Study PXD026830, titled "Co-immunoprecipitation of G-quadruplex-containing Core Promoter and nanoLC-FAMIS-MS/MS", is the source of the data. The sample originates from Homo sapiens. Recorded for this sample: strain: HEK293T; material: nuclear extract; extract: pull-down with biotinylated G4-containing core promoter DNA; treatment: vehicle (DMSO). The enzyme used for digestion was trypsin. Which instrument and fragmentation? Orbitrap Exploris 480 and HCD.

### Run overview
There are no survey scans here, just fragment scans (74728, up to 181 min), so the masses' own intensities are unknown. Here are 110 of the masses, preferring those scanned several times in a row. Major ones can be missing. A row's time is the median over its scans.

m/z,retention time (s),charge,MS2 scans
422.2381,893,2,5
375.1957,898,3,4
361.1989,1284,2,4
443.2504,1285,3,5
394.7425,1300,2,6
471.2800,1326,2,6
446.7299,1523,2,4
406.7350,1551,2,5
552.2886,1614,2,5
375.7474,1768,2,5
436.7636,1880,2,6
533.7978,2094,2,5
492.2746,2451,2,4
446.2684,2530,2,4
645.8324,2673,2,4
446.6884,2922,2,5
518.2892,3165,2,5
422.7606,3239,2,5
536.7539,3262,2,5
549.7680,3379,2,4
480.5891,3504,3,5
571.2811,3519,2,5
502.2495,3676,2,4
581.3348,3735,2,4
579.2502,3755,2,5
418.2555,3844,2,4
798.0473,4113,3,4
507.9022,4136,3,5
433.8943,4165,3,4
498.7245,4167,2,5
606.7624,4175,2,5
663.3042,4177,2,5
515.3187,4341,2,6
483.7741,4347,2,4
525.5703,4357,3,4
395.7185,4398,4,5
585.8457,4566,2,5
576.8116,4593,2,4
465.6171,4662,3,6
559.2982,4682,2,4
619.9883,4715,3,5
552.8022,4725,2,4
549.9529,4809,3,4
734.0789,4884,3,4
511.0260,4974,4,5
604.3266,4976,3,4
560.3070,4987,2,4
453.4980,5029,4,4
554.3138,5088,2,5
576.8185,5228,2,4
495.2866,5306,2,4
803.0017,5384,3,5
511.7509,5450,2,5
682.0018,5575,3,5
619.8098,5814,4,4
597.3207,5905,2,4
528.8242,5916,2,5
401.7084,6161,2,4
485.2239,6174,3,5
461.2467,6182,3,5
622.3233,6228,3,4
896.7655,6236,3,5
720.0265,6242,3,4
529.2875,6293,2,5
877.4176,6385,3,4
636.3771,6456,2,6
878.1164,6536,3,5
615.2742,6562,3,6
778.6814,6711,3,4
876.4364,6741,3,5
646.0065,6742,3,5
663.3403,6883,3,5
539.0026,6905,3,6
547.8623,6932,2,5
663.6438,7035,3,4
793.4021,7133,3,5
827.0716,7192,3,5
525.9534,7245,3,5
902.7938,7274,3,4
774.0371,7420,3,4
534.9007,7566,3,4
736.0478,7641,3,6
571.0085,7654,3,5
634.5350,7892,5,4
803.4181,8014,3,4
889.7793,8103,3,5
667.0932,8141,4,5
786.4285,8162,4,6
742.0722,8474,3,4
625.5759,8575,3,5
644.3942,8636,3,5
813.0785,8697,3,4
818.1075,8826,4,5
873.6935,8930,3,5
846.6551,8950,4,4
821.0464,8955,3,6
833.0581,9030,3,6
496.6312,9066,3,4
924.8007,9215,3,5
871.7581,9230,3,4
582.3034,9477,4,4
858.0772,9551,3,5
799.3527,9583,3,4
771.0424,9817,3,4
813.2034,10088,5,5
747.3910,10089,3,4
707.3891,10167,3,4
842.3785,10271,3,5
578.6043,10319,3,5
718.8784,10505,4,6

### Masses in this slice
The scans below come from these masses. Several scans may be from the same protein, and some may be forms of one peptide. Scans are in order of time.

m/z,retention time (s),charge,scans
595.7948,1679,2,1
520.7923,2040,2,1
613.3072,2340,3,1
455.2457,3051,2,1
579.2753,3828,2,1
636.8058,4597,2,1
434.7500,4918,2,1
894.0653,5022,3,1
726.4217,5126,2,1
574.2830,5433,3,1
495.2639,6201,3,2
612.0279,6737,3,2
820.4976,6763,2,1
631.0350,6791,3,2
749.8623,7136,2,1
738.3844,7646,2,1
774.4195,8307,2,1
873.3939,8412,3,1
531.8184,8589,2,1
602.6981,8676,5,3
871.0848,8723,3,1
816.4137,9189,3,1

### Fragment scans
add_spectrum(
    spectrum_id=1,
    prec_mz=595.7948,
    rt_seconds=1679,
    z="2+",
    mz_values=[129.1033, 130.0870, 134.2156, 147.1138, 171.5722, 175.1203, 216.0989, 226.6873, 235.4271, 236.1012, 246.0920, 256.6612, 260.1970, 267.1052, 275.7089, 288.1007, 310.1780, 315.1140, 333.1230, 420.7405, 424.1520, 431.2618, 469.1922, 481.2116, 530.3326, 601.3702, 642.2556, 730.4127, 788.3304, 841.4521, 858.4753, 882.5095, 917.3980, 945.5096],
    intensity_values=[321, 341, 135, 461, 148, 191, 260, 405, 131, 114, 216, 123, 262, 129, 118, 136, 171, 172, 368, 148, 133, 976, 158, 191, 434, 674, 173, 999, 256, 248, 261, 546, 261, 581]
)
What each peak is: 129.1033 [y1-H2O], 130.0870 [y1-NH3], 147.1138 [y1], 216.0989 [int. SQ], 246.0920 [b3], 260.1970 [y2], 315.1140 [b4-H2O], 333.1230 [b4], 420.7405 [y8-H2O^2], 431.2618 [y4], 530.3326 [y5], 601.3702 [y6], 730.4127 [y7], 841.4521 [y8-NH3], 858.4753 [y8], 945.5096 [y9]
Candidate peptides:
1) GGMSQEAVGNIK, firm

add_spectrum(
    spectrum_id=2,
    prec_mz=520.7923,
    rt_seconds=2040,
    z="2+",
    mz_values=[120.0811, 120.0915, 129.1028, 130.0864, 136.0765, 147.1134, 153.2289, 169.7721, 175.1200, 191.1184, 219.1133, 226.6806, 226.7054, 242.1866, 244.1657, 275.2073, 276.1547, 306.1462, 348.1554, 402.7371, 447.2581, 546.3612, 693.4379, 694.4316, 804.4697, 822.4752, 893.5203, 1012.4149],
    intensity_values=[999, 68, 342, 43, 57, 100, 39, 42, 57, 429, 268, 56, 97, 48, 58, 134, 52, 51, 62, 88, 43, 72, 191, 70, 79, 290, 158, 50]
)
What each peak is: 120.0811 [Imm-F], 129.1028 [y1-H2O], 130.0864 [y1-NH3], 147.1134 [y1], 191.1184 [a2], 219.1133 [b2], 242.1866 [int. LK], 275.2073 [y2], 306.1462 [int. FGT], 348.1554 [b3], 402.7371 [y7-H2O^2], 447.2581 [y8^2], 546.3612 [y5], 693.4379 [y6], 804.4697 [y7-H2O], 822.4752 [y7], 893.5203 [y8]
Candidate peptides:
1) FAEFGTLKK, firm

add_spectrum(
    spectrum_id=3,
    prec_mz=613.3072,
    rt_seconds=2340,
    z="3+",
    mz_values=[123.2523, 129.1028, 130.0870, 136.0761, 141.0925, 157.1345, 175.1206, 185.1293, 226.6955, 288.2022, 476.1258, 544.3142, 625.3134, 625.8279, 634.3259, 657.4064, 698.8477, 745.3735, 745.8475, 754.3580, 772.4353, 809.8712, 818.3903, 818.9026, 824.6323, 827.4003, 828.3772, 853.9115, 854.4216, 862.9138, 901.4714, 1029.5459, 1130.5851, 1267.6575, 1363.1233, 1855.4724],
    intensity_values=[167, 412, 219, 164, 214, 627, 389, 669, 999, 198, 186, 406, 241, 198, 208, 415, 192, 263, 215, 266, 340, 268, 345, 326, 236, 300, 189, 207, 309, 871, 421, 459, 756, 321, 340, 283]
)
What each peak is: 157.1345 [a2], 175.1206 [y1], 185.1293 [b2], 288.2022 [y2], 544.3142 [y4], 625.3134 [y10-H2O^2], 634.3259 [y10^2], 657.4064 [y5], 698.8477 [y11^2], 754.3580 [y12-NH3^2], 772.4353 [y6], 818.3903 [y13-H2O^2], 827.4003 [y13^2], 853.9115 [y14-H2O^2], 862.9138 [y14^2], 901.4714 [y7], 1029.5459 [y8], 1130.5851 [y9], 1267.6575 [y10]
Candidate peptides:
1) IAEQEHTQEDLQQLR, firm

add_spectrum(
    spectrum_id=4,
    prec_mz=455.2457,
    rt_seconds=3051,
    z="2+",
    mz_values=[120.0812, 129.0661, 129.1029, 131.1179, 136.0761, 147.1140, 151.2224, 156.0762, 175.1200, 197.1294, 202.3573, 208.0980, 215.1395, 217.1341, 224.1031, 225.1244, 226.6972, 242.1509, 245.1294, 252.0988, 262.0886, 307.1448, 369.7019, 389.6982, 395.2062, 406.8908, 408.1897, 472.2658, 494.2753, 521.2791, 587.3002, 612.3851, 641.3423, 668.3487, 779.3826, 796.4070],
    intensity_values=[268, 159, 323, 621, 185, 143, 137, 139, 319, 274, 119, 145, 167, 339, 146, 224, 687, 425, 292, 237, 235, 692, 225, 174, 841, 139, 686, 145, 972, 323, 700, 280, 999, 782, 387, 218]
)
What each peak is: 120.0812 [Imm-F], 129.1029 [y1-H2O], 147.1140 [y1], 225.1244 [b2-NH3], 242.1509 [b2], 307.1448 [y2], 389.6982 [y6-H2O^2], 408.1897 [y3], 521.2791 [y4], 668.3487 [y5], 779.3826 [y6-NH3], 796.4070 [y6]
Candidate peptides:
1) LQFLTC(+57.02)K, firm

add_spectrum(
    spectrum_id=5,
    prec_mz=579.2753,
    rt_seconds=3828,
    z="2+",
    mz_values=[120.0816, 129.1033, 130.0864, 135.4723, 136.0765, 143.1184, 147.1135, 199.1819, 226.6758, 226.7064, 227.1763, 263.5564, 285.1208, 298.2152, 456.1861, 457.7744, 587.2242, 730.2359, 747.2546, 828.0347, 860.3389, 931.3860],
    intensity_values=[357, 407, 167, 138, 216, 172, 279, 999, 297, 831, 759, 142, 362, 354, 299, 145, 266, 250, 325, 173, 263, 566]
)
What each peak is: 199.1819 [a2], 227.1763 [b2], 285.1208 [y2], 298.2152 [b3], 456.1861 [y4], 587.2242 [y5], 730.2359 [y6-NH3], 747.2546 [y6], 860.3389 [y7], 931.3860 [y8]
Candidate peptides:
1) ILALC(+57.02)MGNHE, firm

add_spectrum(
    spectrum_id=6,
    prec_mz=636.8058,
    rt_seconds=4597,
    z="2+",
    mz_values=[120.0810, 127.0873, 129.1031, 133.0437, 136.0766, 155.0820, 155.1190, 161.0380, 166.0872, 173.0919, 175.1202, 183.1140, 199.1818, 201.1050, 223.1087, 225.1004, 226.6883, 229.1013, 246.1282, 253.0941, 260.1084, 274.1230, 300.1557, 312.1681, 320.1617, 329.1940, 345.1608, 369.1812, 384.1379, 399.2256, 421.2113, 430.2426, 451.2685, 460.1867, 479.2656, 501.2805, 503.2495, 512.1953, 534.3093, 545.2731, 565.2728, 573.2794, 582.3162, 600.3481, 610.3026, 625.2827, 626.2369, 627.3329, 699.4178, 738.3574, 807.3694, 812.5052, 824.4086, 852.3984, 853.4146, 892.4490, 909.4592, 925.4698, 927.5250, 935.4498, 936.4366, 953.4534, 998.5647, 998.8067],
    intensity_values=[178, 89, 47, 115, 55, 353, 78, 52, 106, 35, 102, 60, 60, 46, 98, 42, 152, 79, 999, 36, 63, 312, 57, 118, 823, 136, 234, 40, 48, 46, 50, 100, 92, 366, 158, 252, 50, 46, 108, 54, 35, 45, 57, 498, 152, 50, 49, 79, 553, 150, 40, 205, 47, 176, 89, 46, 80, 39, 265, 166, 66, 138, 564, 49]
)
What each peak is: 120.0810 [Imm-F], 166.0872 [y1], 199.1818 [a2], 223.1087 [y2], 320.1617 [y3], 384.1379 [int. DHM], 421.2113 [y4], 451.2685 [a4], 479.2656 [b4], 512.1953 [int. DHMQ], 610.3026 [b5], 738.3574 [b6], 824.4086 [a7], 852.3984 [b7], 935.4498 [b8-H2O], 936.4366 [b8-NH3], 953.4534 [b8]
Candidate peptides:
1) LLDHMQNTPGF, firm

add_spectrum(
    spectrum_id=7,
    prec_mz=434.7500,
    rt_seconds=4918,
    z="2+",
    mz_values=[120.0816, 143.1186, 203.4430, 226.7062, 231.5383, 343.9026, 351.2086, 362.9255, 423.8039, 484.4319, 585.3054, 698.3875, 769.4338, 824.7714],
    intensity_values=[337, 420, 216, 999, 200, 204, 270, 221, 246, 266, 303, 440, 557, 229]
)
What each peak is: 120.0816 [Imm-F], 143.1186 [a2], 351.2086 [y3], 585.3054 [y5], 698.3875 [y6], 769.4338 [y7]
Candidate peptides:
1) VALSFGFK, firm

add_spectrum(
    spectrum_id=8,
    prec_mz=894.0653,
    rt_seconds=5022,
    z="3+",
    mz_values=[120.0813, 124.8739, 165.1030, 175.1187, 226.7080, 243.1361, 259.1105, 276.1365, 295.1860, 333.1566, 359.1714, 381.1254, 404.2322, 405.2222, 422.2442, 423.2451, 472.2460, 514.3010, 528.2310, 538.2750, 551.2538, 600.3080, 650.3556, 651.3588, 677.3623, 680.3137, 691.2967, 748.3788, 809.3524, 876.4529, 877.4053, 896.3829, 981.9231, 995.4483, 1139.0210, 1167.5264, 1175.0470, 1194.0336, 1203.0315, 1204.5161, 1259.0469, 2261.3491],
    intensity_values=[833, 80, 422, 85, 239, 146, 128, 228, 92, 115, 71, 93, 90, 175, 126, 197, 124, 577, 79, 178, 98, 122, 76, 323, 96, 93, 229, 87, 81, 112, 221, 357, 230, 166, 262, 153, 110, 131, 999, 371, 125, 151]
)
What each peak is: 120.0813 [Imm-F], 175.1187 [y1], 259.1105 [b2-NH3], 276.1365 [b2], 333.1566 [b3], 551.2538 [y5], 680.3137 [y6], 809.3524 [y7], 896.3829 [y8], 981.9231 [y18^2], 995.4483 [y9], 1139.0210 [y21^2], 1194.0336 [y23-H2O^2], 1203.0315 [y23^2]
Candidate peptides:
1) FQGASNLTLSETQNGDVSEETMGSR with a sodium ion in place of a proton (+21.982 Da); the site is not settled, tentative

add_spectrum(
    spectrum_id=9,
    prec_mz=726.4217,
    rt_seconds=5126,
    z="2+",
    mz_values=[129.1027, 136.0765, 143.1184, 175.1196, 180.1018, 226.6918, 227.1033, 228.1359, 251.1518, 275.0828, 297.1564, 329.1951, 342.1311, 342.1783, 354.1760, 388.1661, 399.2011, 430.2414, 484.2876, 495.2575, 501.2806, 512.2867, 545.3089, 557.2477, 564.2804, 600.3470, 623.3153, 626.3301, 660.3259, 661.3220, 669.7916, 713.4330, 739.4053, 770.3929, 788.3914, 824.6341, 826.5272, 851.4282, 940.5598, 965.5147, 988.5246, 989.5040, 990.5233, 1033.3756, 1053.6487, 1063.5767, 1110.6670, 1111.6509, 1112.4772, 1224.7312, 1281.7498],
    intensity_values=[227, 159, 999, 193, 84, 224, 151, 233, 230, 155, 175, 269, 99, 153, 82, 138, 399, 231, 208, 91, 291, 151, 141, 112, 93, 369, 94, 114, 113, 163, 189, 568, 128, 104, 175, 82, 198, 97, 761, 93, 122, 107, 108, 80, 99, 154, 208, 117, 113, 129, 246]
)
What each peak is: 143.1184 [a1], 175.1196 [y1], 228.1359 [b2], 329.1951 [y3], 342.1783 [b3], 399.2011 [b4], 430.2414 [y4], 484.2876 [a5], 495.2575 [b5-NH3], 501.2806 [y5], 512.2867 [b5], 600.3470 [y6], 626.3301 [b6], 713.4330 [y7], 739.4053 [b7], 826.5272 [y8], 940.5598 [y9], 1053.6487 [y10], 1110.6670 [y11], 1281.7498 [y13]
Candidate peptides:
1) (+57.02)-LGNGINIIVATPGR, good

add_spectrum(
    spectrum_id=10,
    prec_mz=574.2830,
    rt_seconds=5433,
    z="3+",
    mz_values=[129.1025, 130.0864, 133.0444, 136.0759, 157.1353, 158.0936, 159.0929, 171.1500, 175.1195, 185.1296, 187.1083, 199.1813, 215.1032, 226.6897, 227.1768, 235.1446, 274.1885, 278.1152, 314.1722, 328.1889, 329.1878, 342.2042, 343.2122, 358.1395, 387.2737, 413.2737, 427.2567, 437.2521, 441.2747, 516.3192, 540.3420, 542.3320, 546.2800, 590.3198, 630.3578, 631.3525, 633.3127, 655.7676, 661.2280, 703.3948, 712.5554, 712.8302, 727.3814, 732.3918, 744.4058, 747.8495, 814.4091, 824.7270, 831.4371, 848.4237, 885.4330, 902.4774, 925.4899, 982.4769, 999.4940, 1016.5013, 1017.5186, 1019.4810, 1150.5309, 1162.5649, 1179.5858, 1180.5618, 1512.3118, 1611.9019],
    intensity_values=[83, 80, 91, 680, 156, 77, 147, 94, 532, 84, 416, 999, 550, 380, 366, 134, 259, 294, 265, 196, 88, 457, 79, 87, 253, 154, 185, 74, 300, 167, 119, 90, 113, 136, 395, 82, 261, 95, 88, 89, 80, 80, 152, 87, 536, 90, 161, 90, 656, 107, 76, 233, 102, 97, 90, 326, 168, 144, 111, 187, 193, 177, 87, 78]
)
Against scan 5, this peptide measures about 563.29 Da heavier. The peaks in common include scan 5's b2. Moved by the same mass: scan 5's y2 to 848.4237 (y6 here), y4 to 1019.4810 (y8 here), y5 to 1150.5309 (y9 here).
What each peak is: 133.0444 [Imm-C(cam)], 136.0759 [Imm-Y], 158.0936 [y1-NH3], 175.1195 [y1], 199.1813 [a2], 227.1768 [b2], 655.7676 [y10^2], 747.8495 [y12^2], 848.4237 [y6], 1019.4810 [y8], 1150.5309 [y9]
Candidate peptides:
1) ILALC(+57.02)MGNHELYMR, good

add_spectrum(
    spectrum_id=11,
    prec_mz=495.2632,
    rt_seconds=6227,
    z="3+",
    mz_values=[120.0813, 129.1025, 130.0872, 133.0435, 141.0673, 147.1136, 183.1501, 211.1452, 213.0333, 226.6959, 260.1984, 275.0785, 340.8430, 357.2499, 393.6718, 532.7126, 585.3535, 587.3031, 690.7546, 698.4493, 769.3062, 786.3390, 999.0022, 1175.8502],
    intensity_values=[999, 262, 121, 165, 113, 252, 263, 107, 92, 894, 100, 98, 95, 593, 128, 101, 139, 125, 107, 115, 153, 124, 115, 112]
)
What each peak is: 120.0813 [Imm-F], 129.1025 [y1-H2O], 130.0872 [y1-NH3], 133.0435 [a1], 147.1136 [y1], 183.1501 [int. PL-CO], 211.1452 [int. PL], 260.1984 [y2], 275.0785 [b2], 357.2499 [y3], 393.6718 [b6^2], 585.3535 [y5], 698.4493 [y6], 769.3062 [b6-NH3], 786.3390 [b6]
Candidate peptides:
1) C(+57.02)NIHFNLLDPLK, firm

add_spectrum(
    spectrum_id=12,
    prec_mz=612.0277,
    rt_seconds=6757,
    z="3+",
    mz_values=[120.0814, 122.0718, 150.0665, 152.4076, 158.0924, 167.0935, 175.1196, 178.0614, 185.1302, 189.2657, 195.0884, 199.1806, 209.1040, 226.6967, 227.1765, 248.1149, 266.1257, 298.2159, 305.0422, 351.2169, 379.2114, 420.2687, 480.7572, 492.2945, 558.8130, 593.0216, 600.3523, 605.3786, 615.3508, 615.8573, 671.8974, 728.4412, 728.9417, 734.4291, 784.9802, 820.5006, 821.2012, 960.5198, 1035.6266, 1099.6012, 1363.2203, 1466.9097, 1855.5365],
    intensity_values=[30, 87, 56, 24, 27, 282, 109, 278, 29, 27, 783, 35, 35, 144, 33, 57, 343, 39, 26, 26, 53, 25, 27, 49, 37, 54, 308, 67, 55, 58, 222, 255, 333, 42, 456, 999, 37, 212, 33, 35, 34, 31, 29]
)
What each peak is: 120.0814 [Imm-F], 158.0924 [y1-NH3], 167.0935 [a2], 175.1196 [y1], 185.1302 [int. AL], 195.0884 [b2], 199.1806 [int. LL-CO], 209.1040 [int. HA], 227.1765 [int. LL], 248.1149 [b3-H2O], 266.1257 [b3], 298.2159 [int. ALL], 351.2169 [a4], 379.2114 [b4], 492.2945 [b5], 558.8130 [y9^2], 593.0216 [y15^3], 605.3786 [b6], 615.3508 [b11^2], 615.8573 [b11^2+i], 671.8974 [b12^2], 728.4412 [y12^2], 728.9417 [y12^2+i], 734.4291 [y6], 784.9802 [y13^2], 820.5006 [y14^2], 960.5198 [y8], 1099.6012 [y9-NH3]
Candidate peptides:
1) GHALLILRPEELGFLR, firm

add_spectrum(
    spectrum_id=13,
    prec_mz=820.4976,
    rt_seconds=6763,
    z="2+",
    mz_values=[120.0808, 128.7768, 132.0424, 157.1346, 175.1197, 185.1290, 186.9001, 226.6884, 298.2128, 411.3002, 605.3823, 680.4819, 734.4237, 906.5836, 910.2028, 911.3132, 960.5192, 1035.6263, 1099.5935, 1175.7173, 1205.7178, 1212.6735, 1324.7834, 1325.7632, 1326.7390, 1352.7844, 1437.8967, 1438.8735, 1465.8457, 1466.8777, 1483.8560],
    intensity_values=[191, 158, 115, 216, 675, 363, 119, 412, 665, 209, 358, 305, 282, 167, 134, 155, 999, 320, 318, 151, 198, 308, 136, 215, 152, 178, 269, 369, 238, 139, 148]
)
Against scan 12, this peptide measures about 194.08 Da lighter. Shared peaks include scan 12's y1, y6 and y8. Shifted by that mass: scan 12's b4 to 185.1290 (b2 here), b5 to 298.2128 (b3 here), b6 to 411.3002 (b4 here).
What each peak is: 120.0808 [Imm-F], 157.1346 [a2], 175.1197 [y1], 185.1290 [b2], 298.2128 [b3], 411.3002 [b4], 605.3823 [y5], 680.4819 [b6], 734.4237 [y6], 906.5836 [b8], 960.5192 [y8], 1035.6263 [b9], 1099.5935 [y9-NH3], 1205.7178 [b11], 1212.6735 [y10-NH3], 1324.7834 [y11-H2O], 1325.7632 [y11-NH3], 1352.7844 [b12]
Candidate peptides:
1) ALLILRPEELGFLR, firm

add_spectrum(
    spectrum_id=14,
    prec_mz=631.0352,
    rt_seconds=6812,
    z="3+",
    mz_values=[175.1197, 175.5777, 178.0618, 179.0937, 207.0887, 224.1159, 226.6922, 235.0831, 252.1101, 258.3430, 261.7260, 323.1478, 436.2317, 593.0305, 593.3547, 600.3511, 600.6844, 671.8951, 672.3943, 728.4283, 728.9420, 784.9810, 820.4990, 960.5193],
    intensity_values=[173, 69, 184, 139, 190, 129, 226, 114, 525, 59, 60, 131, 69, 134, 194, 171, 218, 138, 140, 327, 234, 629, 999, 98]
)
What each peak is: 175.1197 [y1], 224.1159 [a2], 252.1101 [b2], 323.1478 [b3], 436.2317 [b4], 671.8951 [y11^2], 672.3943 [y11^2+i], 784.9810 [y13^2], 820.4990 [y14^2], 960.5193 [y8]
Candidate peptides:
1) GH(+57.02)ALLILRPEELGFLR, speculative
2) (+57.02)-GHALLILRPEELGFLR, speculative
The site of the modification is ambiguous.

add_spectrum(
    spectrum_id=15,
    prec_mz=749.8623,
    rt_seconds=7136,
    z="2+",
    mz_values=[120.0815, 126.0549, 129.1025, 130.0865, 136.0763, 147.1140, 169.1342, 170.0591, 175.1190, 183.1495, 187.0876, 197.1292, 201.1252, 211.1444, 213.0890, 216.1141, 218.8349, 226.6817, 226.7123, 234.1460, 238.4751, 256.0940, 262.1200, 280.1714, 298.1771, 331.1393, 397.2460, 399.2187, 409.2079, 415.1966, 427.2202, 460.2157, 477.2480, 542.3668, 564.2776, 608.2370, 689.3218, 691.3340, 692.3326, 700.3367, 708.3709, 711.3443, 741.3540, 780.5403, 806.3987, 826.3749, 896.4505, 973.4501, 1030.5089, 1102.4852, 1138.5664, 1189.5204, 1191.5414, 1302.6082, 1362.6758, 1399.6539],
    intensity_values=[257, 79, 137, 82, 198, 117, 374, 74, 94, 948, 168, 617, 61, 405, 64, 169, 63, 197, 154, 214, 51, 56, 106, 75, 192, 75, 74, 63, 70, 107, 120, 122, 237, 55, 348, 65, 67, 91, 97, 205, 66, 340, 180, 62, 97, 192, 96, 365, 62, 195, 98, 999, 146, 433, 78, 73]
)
What each peak is: -
Candidate peptides: no peptide assigned

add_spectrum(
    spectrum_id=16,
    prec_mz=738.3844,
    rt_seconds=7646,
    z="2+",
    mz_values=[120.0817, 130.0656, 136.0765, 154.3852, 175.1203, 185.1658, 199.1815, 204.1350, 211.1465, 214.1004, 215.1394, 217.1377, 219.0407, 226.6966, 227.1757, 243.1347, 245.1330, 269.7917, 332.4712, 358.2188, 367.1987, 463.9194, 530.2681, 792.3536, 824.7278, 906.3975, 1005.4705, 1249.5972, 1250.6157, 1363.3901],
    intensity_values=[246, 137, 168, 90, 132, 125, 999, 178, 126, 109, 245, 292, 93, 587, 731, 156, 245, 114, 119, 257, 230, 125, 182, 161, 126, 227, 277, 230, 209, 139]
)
What each peak is: 120.0817 [Imm-F], 136.0765 [Imm-Y], 199.1815 [a2], 204.1350 [y2], 217.1377 [int. IM-CO], 227.1757 [b2], 245.1330 [int. IM], 358.2188 [b3], 367.1987 [y3], 530.2681 [y4], 792.3536 [y6], 906.3975 [y7], 1005.4705 [y8], 1249.5972 [y10]
Candidate peptides:
1) LIMLVNDFYYGK, firm

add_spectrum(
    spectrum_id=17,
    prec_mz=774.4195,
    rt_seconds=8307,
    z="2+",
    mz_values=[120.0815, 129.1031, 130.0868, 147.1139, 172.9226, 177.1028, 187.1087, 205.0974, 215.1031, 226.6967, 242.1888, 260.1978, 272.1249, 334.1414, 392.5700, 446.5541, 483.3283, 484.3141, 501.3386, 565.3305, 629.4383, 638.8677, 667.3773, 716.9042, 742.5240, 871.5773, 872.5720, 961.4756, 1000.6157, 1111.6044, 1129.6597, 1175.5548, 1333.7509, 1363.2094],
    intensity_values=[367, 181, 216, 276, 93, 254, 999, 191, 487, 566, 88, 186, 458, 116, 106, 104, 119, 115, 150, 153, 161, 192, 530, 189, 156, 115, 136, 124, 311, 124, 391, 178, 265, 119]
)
What each peak is: 120.0815 [Imm-F], 129.1031 [y1-H2O], 130.0868 [y1-NH3], 147.1139 [y1], 177.1028 [int. GF-CO], 187.1087 [a2], 205.0974 [int. GF], 215.1031 [b2], 242.1888 [y2-H2O], 260.1978 [y2], 272.1249 [b3], 334.1414 [int. GFE], 484.3141 [y4-NH3], 501.3386 [y4], 565.3305 [y9^2], 629.4383 [y5], 638.8677 [y10^2], 667.3773 [y11^2], 716.9042 [y12^2], 742.5240 [y6], 871.5773 [y7], 1000.6157 [y8], 1129.6597 [y9], 1175.5548 [b10], 1333.7509 [y11]
Candidate peptides:
1) DVGFEEELKQIIK, firm

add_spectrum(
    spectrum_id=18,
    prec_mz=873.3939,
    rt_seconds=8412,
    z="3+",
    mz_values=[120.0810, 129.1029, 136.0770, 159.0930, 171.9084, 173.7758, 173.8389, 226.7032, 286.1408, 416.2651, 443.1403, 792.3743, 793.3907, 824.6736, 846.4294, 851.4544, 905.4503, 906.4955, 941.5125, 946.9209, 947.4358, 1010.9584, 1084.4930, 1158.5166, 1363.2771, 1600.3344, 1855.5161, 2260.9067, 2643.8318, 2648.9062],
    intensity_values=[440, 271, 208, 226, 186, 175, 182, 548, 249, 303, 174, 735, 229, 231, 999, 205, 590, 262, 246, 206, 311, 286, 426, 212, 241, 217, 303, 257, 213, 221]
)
What each peak is: 120.0810 [Imm-F], 286.1408 [b3-H2O], 416.2651 [y4], 792.3743 [y7], 905.4503 [y8], 946.9209 [y17^2], 1010.9584 [y18^2], 1084.4930 [y19^2]
Candidate peptides:
1) TTTFFQFC(+57.02)NADSGTLLC(+57.02)TDVAAR + a sodium ion in place of a proton (+21.982 Da) (site open), tentative

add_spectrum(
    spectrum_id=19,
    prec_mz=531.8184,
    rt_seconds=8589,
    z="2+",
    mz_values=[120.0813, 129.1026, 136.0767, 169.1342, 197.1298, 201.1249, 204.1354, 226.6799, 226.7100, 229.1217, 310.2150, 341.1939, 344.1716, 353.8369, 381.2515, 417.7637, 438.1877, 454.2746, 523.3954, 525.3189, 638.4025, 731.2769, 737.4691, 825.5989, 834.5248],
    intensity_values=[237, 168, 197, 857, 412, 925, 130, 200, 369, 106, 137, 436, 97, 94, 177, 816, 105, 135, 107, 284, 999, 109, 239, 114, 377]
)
What each peak is: 129.1026 [y1-H2O], 169.1342 [int. PV-CO], 197.1298 [int. PV], 201.1249 [a2], 204.1354 [y2], 229.1217 [b2], 310.2150 [int. LPV], 341.1939 [y3], 381.2515 [int. PVLA], 417.7637 [y8^2], 454.2746 [y4], 525.3189 [y5], 638.4025 [y6], 737.4691 [y7], 834.5248 [y8]
Candidate peptides:
1) DLPVLAIHGK, firm

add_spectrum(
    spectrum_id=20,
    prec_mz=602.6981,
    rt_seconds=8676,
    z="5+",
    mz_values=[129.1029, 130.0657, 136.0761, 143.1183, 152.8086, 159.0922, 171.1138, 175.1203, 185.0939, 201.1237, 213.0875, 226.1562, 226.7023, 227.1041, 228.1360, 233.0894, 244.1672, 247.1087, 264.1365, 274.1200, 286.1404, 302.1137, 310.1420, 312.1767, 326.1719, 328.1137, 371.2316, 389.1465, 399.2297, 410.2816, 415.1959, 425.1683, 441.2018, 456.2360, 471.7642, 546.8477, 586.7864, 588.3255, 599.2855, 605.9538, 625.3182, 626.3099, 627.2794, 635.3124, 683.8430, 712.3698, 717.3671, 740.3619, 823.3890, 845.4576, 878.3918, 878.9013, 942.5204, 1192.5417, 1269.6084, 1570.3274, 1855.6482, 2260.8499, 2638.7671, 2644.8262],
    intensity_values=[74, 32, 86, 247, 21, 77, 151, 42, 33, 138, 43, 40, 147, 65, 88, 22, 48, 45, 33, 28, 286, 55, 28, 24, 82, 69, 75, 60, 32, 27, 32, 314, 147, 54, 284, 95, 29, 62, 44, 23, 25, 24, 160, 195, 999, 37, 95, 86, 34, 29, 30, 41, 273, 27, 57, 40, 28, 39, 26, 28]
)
What each peak is: 136.0761 [Imm-Y], 143.1183 [a2], 159.0922 [Imm-W], 171.1138 [b2], 175.1203 [y1], 185.0939 [int. DP-CO], 213.0875 [int. DP], 226.1562 [int. PK], 227.1041 [int. PE], 228.1360 [int. VQ], 274.1200 [int. DW-CO], 286.1404 [b3], 302.1137 [int. DW], 310.1420 [int. DPP], 312.1767 [y2], 326.1719 [int. DIP], 328.1137 [int. PDD], 371.2316 [a4], 399.2297 [b4], 415.1959 [int. DWI], 425.1683 [int. DPPD], 441.2018 [int. PEVD], 456.2360 [y11^3], 471.7642 [y7^2], 586.7864 [y9^2], 588.3255 [y4], 599.2855 [parent-NH3^5], 625.3182 [b6], 626.3099 [y10-H2O^2], 627.2794 [int. PEVDW], 635.3124 [y10^2], 683.8430 [y11^2], 717.3671 [y5], 740.3619 [int. PEVDWI], 845.4576 [y6], 878.3918 [y14-NH3^2], 878.9013 [y14-NH3^2+i], 942.5204 [y7], 1269.6084 [y10]
Candidate peptides:
1) GLDIPEVDWIVQYDPPDDPKEYIHR, firm

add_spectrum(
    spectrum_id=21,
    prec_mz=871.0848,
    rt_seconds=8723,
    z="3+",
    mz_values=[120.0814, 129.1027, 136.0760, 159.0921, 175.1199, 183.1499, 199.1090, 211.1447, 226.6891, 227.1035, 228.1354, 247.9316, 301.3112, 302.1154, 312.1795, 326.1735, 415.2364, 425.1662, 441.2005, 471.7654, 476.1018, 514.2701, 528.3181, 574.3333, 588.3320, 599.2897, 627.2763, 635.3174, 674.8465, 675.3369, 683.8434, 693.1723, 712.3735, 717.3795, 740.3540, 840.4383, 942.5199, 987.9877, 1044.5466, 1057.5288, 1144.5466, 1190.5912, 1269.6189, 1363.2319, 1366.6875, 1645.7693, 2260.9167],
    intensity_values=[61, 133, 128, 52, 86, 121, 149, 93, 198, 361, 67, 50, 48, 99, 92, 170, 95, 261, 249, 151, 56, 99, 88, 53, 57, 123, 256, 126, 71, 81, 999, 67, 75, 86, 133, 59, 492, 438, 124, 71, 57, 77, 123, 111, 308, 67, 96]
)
Relative to scan 20, the neutral mass is about 398.22 Da lighter. The peaks in common include that scan's y2, y4, y5, y7, y7^2, y10, y10^2 and y11^2. Moved by the same mass: scan 20's b6 to 227.1035 (b2 here).
What each peak is: 136.0760 [Imm-Y], 159.0921 [Imm-W], 175.1199 [y1], 199.1090 [a2], 227.1035 [b2], 228.1354 [int. VQ], 302.1154 [int. DW], 312.1795 [y2], 326.1735 [b3], 425.1662 [int. DPPD], 441.2005 [b4], 471.7654 [y7^2], 514.2701 [int. VDWI], 588.3320 [y4], 599.2897 [a5], 627.2763 [b5], 635.3174 [y10^2], 674.8465 [y11-H2O^2], 675.3369 [y11-NH3^2], 683.8434 [y11^2], 712.3735 [a6], 717.3795 [y5], 740.3540 [b6], 942.5199 [y7], 1057.5288 [y8], 1269.6189 [y10], 1366.6875 [y11]
Candidate peptides:
1) PEVDWIVQYDPPDDPKEYIHR, firm

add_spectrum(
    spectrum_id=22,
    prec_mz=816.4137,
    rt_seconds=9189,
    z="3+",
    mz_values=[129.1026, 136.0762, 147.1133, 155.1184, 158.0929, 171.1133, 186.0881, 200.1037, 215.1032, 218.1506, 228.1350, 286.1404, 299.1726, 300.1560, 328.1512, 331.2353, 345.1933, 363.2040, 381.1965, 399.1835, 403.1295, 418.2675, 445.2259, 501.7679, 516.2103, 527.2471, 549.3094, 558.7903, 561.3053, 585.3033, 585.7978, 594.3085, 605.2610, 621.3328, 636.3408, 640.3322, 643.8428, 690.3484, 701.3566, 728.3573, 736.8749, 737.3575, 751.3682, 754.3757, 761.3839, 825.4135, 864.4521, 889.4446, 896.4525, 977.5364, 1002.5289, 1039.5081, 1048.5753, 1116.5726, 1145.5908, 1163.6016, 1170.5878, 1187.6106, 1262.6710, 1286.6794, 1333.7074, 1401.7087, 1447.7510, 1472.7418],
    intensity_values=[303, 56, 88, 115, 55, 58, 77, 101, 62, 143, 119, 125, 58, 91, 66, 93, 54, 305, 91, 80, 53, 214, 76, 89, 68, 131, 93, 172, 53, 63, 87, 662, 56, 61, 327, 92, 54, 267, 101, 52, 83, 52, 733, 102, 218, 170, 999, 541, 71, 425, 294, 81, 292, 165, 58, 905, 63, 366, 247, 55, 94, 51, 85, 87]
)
What each peak is: 158.0929 [y1-NH3], 381.1965 [y7^2], 445.2259 [y8^2], 585.3033 [y5-H2O], 643.8428 [y12^2], 728.3573 [y14-NH3^2], 736.8749 [y14^2], 761.3839 [y7], 889.4446 [y8], 1286.6794 [y12], 1472.7418 [y14]
Candidate peptides:
1) KATVDM(+15.99)LQAEGGRIAQSAELADR with an M+1 precursor, speculative
2) KATVDM(+15.99)LQ(+0.98)AEGGRIAQSAELADR, speculative
Deamidation and a 13C precursor both add about 1 Da.

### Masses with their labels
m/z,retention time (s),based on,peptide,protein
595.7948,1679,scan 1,GGMSQEAVGNIK,DDX18
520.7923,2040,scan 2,FAEFGTLKK,ALYREF
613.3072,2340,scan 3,IAEQEHTQEDLQQLR,MACF1
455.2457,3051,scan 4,LQFLTC(+57.02)K,ZNF280D
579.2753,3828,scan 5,ILALC(+57.02)MGNHE,MSN (or a close relative)
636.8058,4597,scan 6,LLDHMQNTPGF,DDX18
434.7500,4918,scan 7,VALSFGFK,DDX18
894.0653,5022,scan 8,"FQGASNLTLSETQNGDVSEETMGSR, carrying a sodium ion in place of a proton (+21.982 Da) at an undetermined site (only a guess)","DDX18, if the peptide is right"
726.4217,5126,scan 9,(+57.02)-LGNGINIIVATPGR,DDX18
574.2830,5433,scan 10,ILALC(+57.02)MGNHELYMR,MSN (or a close relative)
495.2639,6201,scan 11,C(+57.02)NIHFNLLDPLK,ZNF280D
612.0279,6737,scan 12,GHALLILRPEELGFLR,DDX18
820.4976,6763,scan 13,ALLILRPEELGFLR,DDX18
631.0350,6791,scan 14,GH(+57.02)ALLILRPEELGFLR (only a guess),"DDX18, if the peptide is right"
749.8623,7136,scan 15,not assigned,-
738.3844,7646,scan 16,LIMLVNDFYYGK,ZNF280D
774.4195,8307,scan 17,DVGFEEELKQIIK,DDX18
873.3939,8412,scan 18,TTTFFQFC(+57.02)NADSGTLLC(+57.02)TDVAAR + a sodium ion in place of a proton (+21.982 Da) (site open) (only a guess),"DDX18, if the peptide is right"
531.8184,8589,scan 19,DLPVLAIHGK,DDX18
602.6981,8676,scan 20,GLDIPEVDWIVQYDPPDDPKEYIHR,DDX18
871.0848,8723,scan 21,PEVDWIVQYDPPDDPKEYIHR,DDX18
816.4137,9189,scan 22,KATVDM(+15.99)LQAEGGRIAQSAELADR with an M+1 precursor (only a guess),"MACF1, if the peptide is right"

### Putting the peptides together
- Scans 1, 6, 7, 9, 12, 13, 17, 19, 20 and 21: 10 peptides of ATP-dependent RNA helicase DDX18 (DDX18, Q9NVP1). These scans cover residues 71-82, 298-322, 340-352, 449-458, 488-512, 524-539 and 609-616 of its 670 residues. Scans 8, 14 and 18 may belong here too.
- Scans 4, 11 and 16: 3 peptides of Zinc finger protein 280D (ZNF280D, Q6N043). These scans cover residues 245-256, 295-306 and 482-488 of its 979 residues.
- Scans 5 and 10: 2 peptides of Moesin (MSN, P26038). These scans cover residues 280-293 of its 577 residues. Each could also come from a close relative.